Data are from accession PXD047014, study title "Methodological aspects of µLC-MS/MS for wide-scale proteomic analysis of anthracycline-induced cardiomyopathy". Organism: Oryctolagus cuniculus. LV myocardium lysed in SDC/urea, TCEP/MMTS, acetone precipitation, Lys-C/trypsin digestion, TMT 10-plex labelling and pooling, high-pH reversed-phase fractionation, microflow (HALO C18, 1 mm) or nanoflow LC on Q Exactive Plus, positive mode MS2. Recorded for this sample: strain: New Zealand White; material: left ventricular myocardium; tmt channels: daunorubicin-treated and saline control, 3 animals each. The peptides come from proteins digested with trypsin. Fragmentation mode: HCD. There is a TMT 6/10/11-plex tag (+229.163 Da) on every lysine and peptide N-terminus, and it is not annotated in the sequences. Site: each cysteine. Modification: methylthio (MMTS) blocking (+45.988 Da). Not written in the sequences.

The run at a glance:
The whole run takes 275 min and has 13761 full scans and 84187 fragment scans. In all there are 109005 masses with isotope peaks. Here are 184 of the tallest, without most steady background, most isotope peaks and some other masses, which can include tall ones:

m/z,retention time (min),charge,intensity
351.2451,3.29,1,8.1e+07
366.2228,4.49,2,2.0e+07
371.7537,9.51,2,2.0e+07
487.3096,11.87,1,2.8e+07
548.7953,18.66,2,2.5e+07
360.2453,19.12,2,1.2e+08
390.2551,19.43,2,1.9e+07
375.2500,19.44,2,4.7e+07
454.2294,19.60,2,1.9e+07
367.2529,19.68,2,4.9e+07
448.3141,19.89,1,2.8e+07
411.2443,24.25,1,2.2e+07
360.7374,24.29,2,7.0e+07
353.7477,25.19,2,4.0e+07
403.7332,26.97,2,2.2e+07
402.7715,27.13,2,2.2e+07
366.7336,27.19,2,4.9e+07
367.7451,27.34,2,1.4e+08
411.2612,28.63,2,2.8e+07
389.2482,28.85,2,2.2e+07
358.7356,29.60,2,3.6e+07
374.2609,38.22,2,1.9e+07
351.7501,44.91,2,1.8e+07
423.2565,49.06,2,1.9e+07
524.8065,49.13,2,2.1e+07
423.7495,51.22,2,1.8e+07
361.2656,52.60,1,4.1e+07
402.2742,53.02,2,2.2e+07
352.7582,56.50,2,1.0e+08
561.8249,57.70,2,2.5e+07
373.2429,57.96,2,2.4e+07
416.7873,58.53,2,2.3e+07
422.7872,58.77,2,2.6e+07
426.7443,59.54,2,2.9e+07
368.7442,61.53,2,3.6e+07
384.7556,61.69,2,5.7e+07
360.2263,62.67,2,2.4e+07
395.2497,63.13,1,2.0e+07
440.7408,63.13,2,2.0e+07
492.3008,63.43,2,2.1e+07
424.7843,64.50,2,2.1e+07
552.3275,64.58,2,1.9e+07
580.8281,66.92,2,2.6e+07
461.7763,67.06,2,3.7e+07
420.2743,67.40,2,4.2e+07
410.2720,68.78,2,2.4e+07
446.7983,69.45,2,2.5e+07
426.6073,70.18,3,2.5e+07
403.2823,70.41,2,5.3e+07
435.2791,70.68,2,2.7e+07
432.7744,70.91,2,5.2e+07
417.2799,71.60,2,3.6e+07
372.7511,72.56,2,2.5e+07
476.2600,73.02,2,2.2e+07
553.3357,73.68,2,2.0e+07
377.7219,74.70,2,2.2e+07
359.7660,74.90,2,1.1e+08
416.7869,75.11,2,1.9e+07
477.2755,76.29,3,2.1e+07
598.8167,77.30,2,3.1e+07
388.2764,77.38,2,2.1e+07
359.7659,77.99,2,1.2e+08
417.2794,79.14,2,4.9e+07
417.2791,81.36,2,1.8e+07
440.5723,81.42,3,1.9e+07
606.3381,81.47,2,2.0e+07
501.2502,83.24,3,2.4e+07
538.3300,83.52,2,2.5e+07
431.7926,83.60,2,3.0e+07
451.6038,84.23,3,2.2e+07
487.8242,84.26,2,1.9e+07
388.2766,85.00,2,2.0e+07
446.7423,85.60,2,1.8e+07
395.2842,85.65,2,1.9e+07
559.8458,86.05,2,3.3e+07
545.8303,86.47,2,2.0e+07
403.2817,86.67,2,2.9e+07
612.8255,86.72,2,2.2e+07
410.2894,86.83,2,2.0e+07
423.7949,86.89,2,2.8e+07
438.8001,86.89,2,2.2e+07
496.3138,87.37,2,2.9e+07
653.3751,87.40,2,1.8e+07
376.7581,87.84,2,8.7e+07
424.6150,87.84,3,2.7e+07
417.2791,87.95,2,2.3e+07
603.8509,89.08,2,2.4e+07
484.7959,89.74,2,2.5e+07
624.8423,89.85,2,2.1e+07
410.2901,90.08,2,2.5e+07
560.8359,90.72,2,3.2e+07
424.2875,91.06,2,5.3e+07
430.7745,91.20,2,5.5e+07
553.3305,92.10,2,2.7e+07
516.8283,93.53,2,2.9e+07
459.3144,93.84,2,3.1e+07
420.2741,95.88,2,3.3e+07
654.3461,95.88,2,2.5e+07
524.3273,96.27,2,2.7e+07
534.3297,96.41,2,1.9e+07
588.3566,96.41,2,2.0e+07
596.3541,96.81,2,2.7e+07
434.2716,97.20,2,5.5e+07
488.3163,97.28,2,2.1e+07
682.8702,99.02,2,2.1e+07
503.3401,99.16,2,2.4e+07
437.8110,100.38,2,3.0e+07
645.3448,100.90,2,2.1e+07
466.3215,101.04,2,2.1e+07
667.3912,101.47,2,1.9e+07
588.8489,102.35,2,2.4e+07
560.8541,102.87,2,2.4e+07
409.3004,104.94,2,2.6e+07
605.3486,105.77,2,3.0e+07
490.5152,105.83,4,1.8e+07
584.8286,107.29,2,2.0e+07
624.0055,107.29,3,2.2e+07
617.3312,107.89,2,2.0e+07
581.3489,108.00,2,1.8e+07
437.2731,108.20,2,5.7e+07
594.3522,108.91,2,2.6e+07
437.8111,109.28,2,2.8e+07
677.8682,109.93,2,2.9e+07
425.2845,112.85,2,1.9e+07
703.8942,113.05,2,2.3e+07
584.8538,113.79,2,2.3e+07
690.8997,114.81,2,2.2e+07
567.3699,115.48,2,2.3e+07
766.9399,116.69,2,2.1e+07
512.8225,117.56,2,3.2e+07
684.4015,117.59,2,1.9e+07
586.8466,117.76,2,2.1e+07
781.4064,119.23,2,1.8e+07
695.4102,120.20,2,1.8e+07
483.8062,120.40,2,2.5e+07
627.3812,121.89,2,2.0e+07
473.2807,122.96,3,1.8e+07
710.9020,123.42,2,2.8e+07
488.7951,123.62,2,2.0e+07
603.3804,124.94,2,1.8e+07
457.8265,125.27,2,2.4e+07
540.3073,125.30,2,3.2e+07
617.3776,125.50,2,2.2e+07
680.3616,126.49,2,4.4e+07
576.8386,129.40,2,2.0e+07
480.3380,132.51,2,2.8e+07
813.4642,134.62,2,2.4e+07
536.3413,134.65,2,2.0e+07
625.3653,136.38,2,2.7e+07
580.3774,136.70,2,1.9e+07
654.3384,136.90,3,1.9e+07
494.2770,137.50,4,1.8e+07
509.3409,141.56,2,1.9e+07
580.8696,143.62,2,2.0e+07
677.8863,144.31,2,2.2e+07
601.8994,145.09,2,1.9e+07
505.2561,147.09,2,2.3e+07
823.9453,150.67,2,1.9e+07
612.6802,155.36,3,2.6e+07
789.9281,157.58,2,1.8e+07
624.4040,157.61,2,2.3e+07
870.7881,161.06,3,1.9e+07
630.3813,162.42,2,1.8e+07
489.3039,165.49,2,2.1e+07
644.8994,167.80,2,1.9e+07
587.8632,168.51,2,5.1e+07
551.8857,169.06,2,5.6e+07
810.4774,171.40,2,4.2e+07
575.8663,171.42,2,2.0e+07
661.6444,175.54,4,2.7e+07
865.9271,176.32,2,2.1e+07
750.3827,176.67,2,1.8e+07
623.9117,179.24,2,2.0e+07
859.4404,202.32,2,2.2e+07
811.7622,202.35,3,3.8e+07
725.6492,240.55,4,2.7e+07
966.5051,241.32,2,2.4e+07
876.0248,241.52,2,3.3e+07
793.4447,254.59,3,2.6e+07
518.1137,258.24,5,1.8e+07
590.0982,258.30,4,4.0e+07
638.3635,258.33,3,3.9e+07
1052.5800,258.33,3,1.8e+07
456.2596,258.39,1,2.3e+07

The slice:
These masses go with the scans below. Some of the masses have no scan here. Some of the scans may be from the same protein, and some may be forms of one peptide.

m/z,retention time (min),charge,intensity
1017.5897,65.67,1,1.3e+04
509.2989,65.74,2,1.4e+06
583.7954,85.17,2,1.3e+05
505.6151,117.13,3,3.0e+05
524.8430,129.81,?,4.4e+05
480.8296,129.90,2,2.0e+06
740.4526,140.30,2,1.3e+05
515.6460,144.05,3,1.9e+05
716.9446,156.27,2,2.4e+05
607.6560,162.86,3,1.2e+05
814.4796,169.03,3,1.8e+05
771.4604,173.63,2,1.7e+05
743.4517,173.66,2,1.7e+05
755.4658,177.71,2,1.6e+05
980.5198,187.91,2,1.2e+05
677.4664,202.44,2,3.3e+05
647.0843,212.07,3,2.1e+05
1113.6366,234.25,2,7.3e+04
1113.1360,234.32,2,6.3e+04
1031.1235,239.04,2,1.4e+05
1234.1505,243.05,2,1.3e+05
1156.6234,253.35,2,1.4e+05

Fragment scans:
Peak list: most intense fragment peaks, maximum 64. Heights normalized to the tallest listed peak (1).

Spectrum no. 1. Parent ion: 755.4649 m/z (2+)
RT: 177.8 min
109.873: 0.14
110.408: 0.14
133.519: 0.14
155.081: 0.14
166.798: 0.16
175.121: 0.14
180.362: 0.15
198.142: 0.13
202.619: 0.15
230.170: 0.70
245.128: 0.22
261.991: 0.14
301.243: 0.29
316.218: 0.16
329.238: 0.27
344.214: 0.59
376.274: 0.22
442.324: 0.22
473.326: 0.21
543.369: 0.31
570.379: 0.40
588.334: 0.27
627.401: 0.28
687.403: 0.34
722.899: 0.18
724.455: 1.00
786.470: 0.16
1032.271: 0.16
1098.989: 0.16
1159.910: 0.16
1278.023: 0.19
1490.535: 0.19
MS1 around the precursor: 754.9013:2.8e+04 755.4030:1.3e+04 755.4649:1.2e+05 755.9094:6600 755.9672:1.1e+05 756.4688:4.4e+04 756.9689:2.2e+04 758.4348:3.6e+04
Possible identities:
1. NPFVVPGPPK	almost certain
From: Titin (Q28733)
Peak assignments:
mz,ion
376.27,y1
473.33,y2
570.38,y3
627.40,y4
724.46,y5
344.21,b1
588.33,b3
687.40,b4
786.47,b5
316.22,a1
155.08,int. PG
245.13,int. PF
230.17,tag ion

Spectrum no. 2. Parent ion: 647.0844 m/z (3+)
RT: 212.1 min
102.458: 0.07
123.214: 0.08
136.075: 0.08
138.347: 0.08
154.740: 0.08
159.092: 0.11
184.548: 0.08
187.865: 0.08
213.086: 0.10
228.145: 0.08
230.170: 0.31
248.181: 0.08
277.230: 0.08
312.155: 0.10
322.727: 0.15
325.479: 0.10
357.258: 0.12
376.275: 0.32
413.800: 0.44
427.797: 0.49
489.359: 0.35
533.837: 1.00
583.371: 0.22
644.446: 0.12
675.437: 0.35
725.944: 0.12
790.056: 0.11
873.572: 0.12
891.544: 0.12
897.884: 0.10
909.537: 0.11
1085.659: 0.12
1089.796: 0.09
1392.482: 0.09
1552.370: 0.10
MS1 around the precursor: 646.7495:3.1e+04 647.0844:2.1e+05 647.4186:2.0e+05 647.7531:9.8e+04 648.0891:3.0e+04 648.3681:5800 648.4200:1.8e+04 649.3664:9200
Possible identities:
1. GKPIPDVVWLK	almost certain
From: Titin (Q28733)
Peak assignments:
mz,ion
376.28,y1
489.36,y2
675.44,y3
873.57,y5
1085.66,y7
644.45,b2
322.73,b2++
427.80,b4++
533.84,b6++
583.37,b7++
725.94,b9++
213.09,int. PD
312.16,int. PDV
159.09,immonium W
230.17,tag ion

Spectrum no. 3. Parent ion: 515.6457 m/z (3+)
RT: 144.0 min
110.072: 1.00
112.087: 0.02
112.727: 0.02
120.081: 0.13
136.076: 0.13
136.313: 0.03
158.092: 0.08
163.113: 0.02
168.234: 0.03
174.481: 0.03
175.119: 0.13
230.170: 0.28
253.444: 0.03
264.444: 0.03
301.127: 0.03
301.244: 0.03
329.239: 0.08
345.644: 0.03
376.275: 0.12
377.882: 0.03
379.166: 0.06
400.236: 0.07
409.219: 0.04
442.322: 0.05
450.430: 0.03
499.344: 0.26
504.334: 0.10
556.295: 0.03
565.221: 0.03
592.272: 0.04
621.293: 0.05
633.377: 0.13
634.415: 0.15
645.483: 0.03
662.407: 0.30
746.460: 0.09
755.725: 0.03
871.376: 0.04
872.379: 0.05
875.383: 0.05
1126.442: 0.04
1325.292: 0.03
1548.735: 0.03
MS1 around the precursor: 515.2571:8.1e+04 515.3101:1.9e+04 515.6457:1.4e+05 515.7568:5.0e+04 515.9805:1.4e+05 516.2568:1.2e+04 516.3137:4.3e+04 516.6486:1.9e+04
Possible identities:
1. VLGYHLEQK	almost certain
From: Titin (Q28733)
Peak assignments:
mz,ion
376.28,y1
504.33,y2
633.38,y3
746.46,y4
329.24,b1
442.32,b2
499.34,b3
662.41,b4
400.24,b5++
301.24,a1
634.42,a4
301.13,int. YH
110.07,immonium H
136.08,immonium Y
230.17,tag ion

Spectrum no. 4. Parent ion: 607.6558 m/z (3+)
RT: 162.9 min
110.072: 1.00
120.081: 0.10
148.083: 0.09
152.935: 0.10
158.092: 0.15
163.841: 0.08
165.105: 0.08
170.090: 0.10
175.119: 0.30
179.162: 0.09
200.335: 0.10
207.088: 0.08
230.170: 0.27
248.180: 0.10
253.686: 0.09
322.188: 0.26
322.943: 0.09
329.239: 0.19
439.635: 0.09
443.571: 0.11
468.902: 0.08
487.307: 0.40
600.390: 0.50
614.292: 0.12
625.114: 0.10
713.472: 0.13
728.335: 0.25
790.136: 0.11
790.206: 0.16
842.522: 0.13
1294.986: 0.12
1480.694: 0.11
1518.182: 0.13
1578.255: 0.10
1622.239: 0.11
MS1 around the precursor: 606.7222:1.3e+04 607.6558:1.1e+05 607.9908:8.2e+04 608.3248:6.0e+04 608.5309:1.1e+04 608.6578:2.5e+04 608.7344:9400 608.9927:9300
Possible identities:
1. VTGLIENHNYEFR	almost certain
From: Titin (Q28733)
Peak assignments:
mz,ion
175.12,y1
322.19,y2
614.29,y4
728.34,y5
329.24,b1
487.31,b3
600.39,b4
713.47,b5
842.52,b6
158.09,y1-NH3
110.07,immonium H
120.08,immonium F
230.17,tag ion

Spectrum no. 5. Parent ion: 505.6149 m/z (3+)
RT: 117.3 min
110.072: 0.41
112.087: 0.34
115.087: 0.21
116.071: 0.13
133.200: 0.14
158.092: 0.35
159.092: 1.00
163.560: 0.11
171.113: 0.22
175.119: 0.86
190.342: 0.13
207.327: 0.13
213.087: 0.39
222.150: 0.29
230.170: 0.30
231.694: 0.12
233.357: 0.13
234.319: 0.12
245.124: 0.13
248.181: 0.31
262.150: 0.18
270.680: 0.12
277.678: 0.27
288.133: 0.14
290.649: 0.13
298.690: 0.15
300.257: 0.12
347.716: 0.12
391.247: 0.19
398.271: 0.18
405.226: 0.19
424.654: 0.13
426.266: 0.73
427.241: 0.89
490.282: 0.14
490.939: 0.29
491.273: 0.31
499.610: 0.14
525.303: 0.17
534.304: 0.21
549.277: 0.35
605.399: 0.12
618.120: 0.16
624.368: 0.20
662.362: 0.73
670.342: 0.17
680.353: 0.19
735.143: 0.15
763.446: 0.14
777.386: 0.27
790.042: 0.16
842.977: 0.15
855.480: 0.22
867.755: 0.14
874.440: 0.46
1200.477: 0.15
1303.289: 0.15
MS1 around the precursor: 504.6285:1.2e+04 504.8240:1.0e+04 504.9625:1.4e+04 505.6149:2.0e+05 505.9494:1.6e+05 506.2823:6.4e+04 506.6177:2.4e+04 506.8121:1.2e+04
Possible identities:
1. GRPTPDITWSR	almost certain
From: Titin (Q28733)
Peak assignments:
mz,ion
175.12,y1
262.15,y2
549.28,y4
662.36,y5
777.39,y6
874.44,y7
222.15,b2++
427.24,b6++
534.30,b8++
158.09,y1-NH3
245.12,y2-NH3
426.27,b2-NH3
624.37,b4-NH3
525.30,b8-H2O++
499.61,parent-H2O+++
213.09,int. PD
288.13,int. TW
112.09,immonium R-NH3
159.09,immonium W
230.17,tag ion

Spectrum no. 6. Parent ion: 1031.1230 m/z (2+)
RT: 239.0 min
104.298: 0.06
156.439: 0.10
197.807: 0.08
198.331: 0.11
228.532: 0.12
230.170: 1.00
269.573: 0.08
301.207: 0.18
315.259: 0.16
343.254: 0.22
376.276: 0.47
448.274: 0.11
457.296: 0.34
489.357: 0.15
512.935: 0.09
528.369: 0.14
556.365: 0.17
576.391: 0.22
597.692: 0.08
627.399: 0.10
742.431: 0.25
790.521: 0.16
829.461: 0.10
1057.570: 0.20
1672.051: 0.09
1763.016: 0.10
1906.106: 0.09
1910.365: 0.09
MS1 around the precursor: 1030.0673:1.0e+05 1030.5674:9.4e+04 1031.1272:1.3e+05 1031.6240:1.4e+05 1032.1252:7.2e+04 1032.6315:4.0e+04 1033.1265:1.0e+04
Possible identities:
1. INVADSLDLTTLSIK	highly likely
From: Titin (Q28733)
Peak assignments:
mz,ion
376.28,y1
489.36,y2
576.39,y3
790.52,y5
343.25,b1
457.30,b2
556.37,b3
627.40,b4
742.43,b5
829.46,b6
1057.57,b8
315.26,a1
528.37,a3
230.17,tag ion

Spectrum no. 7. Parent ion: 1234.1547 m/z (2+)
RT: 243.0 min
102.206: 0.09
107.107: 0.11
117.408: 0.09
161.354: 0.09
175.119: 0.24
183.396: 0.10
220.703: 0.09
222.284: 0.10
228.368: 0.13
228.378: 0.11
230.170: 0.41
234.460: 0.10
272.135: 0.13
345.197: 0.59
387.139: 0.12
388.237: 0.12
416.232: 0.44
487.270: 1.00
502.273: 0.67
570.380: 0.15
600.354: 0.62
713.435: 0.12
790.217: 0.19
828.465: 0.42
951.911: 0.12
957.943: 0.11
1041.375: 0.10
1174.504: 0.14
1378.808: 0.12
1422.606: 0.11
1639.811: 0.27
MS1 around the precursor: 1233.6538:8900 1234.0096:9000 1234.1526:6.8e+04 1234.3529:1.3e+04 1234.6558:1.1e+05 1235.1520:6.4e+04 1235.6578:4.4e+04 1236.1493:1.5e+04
Possible identities:
1. DAAIIDSTSSFTSLVLDNVNR	highly likely
From: Titin (Q28733)
Peak assignments:
mz,ion
175.12,y1
502.27,y4
1639.81,y15
345.20,b1
416.23,b2
487.27,b3
600.35,b4
713.44,b5
828.47,b6
272.14,y2-NH3
230.17,tag ion

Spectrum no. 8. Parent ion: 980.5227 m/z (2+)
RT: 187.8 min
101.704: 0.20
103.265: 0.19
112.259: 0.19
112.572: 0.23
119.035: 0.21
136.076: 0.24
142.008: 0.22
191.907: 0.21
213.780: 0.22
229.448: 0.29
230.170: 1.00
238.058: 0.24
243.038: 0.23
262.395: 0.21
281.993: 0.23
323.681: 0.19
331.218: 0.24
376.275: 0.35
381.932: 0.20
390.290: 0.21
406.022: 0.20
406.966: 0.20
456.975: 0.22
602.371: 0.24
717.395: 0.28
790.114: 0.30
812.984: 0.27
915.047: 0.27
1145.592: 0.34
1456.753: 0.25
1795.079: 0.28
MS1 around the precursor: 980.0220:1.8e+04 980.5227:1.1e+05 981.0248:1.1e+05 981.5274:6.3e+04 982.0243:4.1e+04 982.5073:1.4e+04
Possible identities:
1. TTGLDEGLEYEFK	highly likely
From: Titin (Q28733)
Peak assignments:
mz,ion
376.28,y1
331.22,b1
602.37,b4
717.40,b5
1145.59,b9
136.08,immonium Y
230.17,tag ion

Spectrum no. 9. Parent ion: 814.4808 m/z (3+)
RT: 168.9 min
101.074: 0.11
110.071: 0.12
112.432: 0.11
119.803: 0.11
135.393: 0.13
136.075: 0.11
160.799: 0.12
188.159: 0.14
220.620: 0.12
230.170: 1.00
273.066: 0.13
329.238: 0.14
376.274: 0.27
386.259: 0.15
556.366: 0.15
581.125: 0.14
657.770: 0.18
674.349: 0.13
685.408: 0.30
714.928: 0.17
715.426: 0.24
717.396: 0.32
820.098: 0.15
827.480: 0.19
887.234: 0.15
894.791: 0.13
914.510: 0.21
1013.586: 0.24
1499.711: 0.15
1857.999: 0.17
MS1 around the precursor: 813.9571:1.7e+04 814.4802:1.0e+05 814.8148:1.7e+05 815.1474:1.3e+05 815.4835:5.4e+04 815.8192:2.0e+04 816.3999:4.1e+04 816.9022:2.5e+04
Possible identities:
1. VGLGEAASVPGTVKPEDK	almost certain
From: Titin (Q28733)
Peak assignments:
mz,ion
376.27,y1
717.40,y4
714.93,y9++
329.24,b1
386.26,b2
556.37,b4
685.41,b5
827.48,b7
914.51,b8
1013.59,b9
230.17,tag ion
715.43,y9++ 13C

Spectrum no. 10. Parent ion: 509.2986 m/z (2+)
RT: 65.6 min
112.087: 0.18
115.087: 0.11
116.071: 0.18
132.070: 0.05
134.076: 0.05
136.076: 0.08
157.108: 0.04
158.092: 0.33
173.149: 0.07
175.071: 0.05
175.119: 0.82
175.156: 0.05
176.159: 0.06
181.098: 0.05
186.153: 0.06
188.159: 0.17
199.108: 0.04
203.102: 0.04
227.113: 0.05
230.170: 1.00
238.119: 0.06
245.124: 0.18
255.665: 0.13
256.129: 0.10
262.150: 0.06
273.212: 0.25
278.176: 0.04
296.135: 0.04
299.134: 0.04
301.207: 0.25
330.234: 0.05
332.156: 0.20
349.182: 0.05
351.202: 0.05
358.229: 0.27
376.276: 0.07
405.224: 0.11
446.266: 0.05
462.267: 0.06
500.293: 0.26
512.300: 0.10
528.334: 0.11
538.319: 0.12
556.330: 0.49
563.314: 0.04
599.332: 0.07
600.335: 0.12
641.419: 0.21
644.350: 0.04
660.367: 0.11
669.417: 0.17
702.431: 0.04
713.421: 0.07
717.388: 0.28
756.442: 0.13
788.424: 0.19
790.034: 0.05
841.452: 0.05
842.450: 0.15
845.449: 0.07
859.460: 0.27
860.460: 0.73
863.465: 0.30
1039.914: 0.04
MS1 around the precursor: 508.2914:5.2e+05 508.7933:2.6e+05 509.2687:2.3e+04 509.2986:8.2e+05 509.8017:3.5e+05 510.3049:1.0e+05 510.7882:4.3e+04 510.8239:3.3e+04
Possible identities:
1. AGPTISSR	almost certain
From: Complex III subunit 9 (G1U2N6)
Peak assignments:
mz,ion
175.12,y1
262.15,y2
349.18,y3
462.27,y4
563.31,y5
660.37,y6
717.39,y7
301.21,b1
358.23,b2
556.33,b4
669.42,b5
756.44,b6
157.11,y1-H2O
158.09,y1-NH3
245.12,y2-NH3
332.16,y3-NH3
538.32,b4-H2O
273.21,a1
330.23,a2
528.33,a4
641.42,a5
500.29,parent-H2O++
175.07,int. SS
181.10,int. PT-H2O
199.11,int. PT
238.12,int. GPT-H2O
256.13,int. GPT
112.09,immonium R-NH3
230.17,tag ion

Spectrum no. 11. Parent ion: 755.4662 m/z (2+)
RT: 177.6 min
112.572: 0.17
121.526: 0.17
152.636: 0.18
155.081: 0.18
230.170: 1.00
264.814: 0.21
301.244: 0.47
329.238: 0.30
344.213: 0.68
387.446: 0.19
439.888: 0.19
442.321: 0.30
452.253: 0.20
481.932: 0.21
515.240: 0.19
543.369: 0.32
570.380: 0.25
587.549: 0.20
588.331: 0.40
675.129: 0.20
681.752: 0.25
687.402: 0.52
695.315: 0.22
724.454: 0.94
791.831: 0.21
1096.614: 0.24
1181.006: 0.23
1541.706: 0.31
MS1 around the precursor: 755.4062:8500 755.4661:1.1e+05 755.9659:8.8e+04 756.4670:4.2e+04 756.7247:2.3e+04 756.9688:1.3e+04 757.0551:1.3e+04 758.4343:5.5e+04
Same precursor as scan 1 and at about the same time. The peaks in common include that scan's b1, b3, b4, y3 and y5.
Possible identities:
1. NPFVVPGPPK	almost certain
From: Titin (Q28733)
Peak assignments:
mz,ion
570.38,y3
724.45,y5
344.21,b1
588.33,b3
687.40,b4
230.17,tag ion

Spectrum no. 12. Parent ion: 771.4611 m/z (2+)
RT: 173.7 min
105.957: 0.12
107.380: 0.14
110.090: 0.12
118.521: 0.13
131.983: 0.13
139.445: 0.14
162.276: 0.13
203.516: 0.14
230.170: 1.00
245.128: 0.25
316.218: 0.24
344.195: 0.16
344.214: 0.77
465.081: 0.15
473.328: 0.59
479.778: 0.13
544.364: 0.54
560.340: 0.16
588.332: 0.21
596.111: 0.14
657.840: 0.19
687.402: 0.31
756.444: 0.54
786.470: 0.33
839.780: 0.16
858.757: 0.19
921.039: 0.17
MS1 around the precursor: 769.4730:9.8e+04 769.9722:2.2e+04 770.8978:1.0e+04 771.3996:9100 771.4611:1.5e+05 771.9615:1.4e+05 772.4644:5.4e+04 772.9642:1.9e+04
Possible identities:
1. NPFVVPDAPK	almost certain
From: Titin (Q28733)
Peak assignments:
mz,ion
473.33,y2
544.36,y3
756.44,y5
344.21,b1
588.33,b3
687.40,b4
786.47,b5
316.22,a1
560.34,a3
245.13,int. PF
344.20,int. PFV
230.17,tag ion

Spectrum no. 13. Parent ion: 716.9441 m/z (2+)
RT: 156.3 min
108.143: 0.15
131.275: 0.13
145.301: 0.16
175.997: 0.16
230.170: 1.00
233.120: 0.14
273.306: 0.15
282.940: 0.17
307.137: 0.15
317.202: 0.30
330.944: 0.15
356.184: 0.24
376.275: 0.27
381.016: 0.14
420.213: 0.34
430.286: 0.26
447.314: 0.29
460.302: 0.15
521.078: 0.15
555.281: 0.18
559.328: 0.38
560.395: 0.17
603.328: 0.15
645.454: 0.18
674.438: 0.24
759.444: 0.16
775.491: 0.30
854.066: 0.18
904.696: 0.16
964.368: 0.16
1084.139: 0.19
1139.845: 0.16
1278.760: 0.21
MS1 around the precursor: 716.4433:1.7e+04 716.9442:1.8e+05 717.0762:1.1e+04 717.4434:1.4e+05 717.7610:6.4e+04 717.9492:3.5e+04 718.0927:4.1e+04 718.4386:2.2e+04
Possible identities:
1. SLEVTNIAK	almost certain
From: Titin (Q28733)
Peak assignments:
mz,ion
376.28,y1
447.31,y2
560.40,y3
674.44,y4
775.49,y5
317.20,b1
430.29,b2
559.33,b3
759.44,b5
230.17,tag ion

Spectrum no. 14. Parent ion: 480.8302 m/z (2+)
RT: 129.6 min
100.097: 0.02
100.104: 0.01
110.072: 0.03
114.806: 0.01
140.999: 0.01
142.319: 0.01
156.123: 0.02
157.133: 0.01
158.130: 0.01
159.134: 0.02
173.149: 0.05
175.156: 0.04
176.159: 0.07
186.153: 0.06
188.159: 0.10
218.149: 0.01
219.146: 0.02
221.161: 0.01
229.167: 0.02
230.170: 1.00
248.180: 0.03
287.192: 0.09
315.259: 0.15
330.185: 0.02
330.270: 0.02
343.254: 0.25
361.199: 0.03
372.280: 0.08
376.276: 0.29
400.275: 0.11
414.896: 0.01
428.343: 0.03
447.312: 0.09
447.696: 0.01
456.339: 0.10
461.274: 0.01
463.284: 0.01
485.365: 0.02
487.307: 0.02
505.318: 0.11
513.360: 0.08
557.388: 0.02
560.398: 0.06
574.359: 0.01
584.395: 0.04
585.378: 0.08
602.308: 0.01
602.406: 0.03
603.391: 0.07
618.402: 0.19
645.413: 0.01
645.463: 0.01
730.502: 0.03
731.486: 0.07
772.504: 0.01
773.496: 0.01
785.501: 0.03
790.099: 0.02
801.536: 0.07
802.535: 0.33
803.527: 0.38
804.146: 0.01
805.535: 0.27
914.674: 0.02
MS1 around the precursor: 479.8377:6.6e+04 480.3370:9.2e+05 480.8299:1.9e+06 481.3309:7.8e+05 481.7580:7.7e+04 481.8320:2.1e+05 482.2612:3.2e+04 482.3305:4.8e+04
Possible identities: unidentified

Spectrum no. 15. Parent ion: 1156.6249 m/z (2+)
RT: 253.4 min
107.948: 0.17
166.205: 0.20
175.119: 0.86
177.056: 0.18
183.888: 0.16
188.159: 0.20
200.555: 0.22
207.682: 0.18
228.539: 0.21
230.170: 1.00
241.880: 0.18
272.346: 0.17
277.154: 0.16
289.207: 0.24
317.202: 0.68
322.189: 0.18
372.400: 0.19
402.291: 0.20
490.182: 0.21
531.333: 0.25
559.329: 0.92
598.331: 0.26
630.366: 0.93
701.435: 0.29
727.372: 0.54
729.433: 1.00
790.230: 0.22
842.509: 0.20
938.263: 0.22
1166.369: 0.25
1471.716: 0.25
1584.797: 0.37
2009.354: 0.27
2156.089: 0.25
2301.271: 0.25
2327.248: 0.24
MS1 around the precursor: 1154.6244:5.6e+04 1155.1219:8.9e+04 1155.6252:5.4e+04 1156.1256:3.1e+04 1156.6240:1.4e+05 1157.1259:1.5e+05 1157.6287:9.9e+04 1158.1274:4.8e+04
Possible identities:
1. SLEAVITNLTQGEEYLFR	almost certain
From: Titin (Q28733)
Peak assignments:
mz,ion
175.12,y1
322.19,y2
598.33,y4
727.37,y5
317.20,b1
559.33,b3
630.37,b4
729.43,b5
842.51,b6
289.21,a1
402.29,a2
531.33,a3
701.44,a5
277.15,int. YL
230.17,tag ion

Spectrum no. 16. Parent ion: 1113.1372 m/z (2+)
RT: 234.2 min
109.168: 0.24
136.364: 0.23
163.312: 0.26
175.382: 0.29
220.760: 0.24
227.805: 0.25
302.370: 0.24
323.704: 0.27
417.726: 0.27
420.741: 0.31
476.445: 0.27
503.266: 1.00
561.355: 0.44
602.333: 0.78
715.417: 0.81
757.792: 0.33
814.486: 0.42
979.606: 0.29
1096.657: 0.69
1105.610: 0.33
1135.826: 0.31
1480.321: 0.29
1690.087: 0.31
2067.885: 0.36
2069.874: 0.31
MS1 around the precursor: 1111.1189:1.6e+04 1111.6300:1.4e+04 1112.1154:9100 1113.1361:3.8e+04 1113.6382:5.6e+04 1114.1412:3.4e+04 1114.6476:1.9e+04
Possible identities:
1. DSAVLVWEPPIIDGGAK	highly likely
From: Titin (Q28733)
Peak assignments:
mz,ion
561.36,y4
1096.66,y9
503.27,b3
602.33,b4
715.42,b5
814.49,b6

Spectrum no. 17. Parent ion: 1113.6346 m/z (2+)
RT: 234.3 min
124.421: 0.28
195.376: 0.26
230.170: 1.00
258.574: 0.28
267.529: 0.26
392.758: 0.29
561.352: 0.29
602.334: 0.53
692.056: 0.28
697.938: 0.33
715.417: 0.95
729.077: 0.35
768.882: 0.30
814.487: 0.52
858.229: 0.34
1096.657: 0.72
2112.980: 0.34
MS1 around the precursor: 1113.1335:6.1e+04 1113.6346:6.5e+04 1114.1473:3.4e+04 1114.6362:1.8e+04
Possible identities:
1. DSAVLVWEPPIIDGGAK via the M+1 peak	highly likely
From: Titin (Q28733)
Peak assignments:
mz,ion
561.35,y4
1096.66,y9
602.33,b4
715.42,b5
814.49,b6
230.17,tag ion

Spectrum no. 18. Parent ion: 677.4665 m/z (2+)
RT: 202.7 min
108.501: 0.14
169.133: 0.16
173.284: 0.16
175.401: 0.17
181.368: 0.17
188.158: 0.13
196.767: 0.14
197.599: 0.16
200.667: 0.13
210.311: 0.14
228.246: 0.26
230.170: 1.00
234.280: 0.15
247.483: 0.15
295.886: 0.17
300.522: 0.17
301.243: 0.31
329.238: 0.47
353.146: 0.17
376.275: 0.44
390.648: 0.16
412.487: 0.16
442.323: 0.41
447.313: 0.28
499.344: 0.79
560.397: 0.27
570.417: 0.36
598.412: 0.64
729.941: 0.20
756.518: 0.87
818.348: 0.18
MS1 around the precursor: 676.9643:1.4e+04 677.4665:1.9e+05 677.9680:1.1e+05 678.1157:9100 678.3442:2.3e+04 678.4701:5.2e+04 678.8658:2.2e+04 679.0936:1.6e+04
Possible identities:
1. VLGVPVIAK	almost certain
From: Titin (Q28733)
Peak assignments:
mz,ion
376.28,y1
447.31,y2
560.40,y3
756.52,y5
329.24,b1
442.32,b2
499.34,b3
598.41,b4
301.24,a1
570.42,a4
230.17,tag ion

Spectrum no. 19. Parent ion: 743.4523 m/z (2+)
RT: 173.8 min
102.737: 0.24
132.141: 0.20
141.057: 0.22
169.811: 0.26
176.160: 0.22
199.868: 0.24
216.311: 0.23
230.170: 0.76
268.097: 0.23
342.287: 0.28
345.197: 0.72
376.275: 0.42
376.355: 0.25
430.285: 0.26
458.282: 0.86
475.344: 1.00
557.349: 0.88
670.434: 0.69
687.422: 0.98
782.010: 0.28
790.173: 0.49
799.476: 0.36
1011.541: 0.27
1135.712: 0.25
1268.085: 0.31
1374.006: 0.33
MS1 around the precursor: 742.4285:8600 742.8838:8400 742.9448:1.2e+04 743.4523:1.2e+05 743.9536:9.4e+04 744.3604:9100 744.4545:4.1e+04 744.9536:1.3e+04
Possible identities:
1. DLVIEPDVK	almost certain
From: Titin (Q28733)
Peak assignments:
mz,ion
376.28,y1
475.34,y2
687.42,y4
345.20,b1
458.28,b2
557.35,b3
670.43,b4
799.48,b5
430.29,a2
230.17,tag ion

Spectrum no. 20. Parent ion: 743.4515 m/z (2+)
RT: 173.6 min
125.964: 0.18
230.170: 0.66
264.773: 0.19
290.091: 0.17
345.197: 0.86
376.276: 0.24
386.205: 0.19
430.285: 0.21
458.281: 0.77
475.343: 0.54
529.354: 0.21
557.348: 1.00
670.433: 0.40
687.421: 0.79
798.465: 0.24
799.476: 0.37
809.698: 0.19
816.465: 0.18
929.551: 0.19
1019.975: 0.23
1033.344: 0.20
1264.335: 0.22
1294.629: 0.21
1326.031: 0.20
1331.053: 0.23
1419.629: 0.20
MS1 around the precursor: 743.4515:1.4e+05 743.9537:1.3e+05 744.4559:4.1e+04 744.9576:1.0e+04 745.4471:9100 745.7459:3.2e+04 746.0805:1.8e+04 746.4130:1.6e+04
The same precursor as scan 19 and at about the same time. The peaks in common include scan 19's b1, b2, b3, b4, b5, y1, y2 and y4.
Possible identities:
1. DLVIEPDVK	almost certain
From: Titin (Q28733)
Peak assignments:
mz,ion
376.28,y1
475.34,y2
687.42,y4
816.47,y5
929.55,y6
345.20,b1
458.28,b2
557.35,b3
670.43,b4
799.48,b5
430.29,a2
529.35,a3
230.17,tag ion

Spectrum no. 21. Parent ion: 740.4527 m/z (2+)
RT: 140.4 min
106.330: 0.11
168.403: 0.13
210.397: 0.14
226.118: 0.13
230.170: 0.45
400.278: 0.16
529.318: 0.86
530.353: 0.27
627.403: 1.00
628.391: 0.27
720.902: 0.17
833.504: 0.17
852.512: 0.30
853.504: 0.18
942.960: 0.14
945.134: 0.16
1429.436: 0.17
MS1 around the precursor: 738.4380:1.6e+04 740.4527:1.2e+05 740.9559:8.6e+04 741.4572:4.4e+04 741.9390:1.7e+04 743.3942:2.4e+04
Possible identities:
1. VAEVPQPPGK	almost certain
From: Titin (Q28733)
Peak assignments:
mz,ion
530.35,y3
627.40,y4
852.51,y6
400.28,b2
529.32,b3
628.39,b4
853.50,b6
226.12,int. PQ
230.17,tag ion

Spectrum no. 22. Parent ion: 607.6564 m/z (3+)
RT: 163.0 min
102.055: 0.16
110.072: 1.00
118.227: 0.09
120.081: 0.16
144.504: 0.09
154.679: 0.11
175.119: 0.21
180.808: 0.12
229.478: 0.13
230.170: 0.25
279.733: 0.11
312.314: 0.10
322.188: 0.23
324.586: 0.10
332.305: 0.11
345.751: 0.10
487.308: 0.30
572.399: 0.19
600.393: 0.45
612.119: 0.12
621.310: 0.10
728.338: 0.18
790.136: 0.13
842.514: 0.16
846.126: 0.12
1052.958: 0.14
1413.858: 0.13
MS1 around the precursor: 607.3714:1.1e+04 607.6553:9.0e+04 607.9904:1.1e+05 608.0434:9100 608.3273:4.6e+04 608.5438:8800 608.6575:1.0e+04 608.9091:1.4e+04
The same precursor as scan 4 and at about the same time. The peaks in common include scan 4's b3, b4, b6, y1, y2 and y5.
Possible identities:
1. VTGLIENHNYEFR	almost certain
From: Titin (Q28733)
Peak assignments:
mz,ion
175.12,y1
322.19,y2
728.34,y5
487.31,b3
600.39,b4
842.51,b6
572.40,a4
102.06,immonium E
110.07,immonium H
120.08,immonium F
230.17,tag ion

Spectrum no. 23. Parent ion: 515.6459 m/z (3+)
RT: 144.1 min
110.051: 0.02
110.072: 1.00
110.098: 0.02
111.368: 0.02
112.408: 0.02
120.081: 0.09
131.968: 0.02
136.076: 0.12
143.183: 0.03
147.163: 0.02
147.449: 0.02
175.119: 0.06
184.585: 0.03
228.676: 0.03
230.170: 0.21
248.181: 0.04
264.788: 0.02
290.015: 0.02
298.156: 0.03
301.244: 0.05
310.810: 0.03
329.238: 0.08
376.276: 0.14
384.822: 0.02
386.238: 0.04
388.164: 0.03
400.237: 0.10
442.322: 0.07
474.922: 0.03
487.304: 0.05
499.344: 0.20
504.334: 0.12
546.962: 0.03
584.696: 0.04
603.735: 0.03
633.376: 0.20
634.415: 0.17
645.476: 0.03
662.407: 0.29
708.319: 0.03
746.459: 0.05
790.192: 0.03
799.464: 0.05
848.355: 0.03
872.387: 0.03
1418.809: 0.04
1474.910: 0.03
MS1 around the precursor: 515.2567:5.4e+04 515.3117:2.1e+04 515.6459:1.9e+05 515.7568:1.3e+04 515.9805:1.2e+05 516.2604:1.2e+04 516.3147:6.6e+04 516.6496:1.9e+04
The same precursor as scan 3 and at about the same time. Shared peaks include that scan's b2, b3, b4, b5++, y1, y2, y3 and y4.
Possible identities:
1. VLGYHLEQK	almost certain
From: Titin (Q28733)
Peak assignments:
mz,ion
376.28,y1
504.33,y2
633.38,y3
746.46,y4
329.24,b1
442.32,b2
499.34,b3
662.41,b4
799.46,b5
400.24,b5++
487.30,y2-NH3
301.24,a1
634.42,a4
110.07,immonium H
136.08,immonium Y
230.17,tag ion

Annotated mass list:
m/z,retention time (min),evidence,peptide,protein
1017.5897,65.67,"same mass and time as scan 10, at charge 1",AGPTISSR,Complex III subunit 9 (G1U2N6)
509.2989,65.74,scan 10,AGPTISSR,Complex III subunit 9 (G1U2N6)
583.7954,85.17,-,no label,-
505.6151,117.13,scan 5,GRPTPDITWSR,Titin (Q28733)
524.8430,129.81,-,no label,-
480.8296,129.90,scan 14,no label,-
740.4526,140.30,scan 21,VAEVPQPPGK,Titin (Q28733)
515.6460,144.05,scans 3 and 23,VLGYHLEQK,Titin (Q28733)
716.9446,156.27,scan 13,SLEVTNIAK,Titin (Q28733)
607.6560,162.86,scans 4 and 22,VTGLIENHNYEFR,Titin (Q28733)
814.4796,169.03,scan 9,VGLGEAASVPGTVKPEDK,Titin (Q28733)
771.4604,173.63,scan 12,NPFVVPDAPK,Titin (Q28733)
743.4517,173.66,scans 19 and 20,DLVIEPDVK,Titin (Q28733)
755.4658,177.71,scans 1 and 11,NPFVVPGPPK,Titin (Q28733)
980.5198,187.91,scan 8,TTGLDEGLEYEFK,Titin (Q28733)
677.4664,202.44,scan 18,VLGVPVIAK,Titin (Q28733)
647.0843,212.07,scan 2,GKPIPDVVWLK,Titin (Q28733)
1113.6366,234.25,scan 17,DSAVLVWEPPIIDGGAK via the M+1 peak,Titin (Q28733)
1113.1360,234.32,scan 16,DSAVLVWEPPIIDGGAK,Titin (Q28733)
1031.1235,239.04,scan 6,INVADSLDLTTLSIK,Titin (Q28733)
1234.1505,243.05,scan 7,DAAIIDSTSSFTSLVLDNVNR,Titin (Q28733)
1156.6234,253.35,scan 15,SLEAVITNLTQGEEYLFR,Titin (Q28733)

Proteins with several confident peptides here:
- Scans 1, 2, 3, 4, 5, 6, 7, 8, 9, 11, 12, 13, 15, 16, 17, 18, 19, 20, 21, 22 and 23: 16 peptides of Titin (Q28733). These scans cover residues 4664-4673, 4730-4742, 4917-4937, 5059-5068, 5117-5134, 5157-5165, 5208-5222, 5746-5764, 5933-5950, 5982-5992, 6062-6078, 6230-6238, 6468-6476, 6498-6510 and 6665-6675 of its 6875 residues.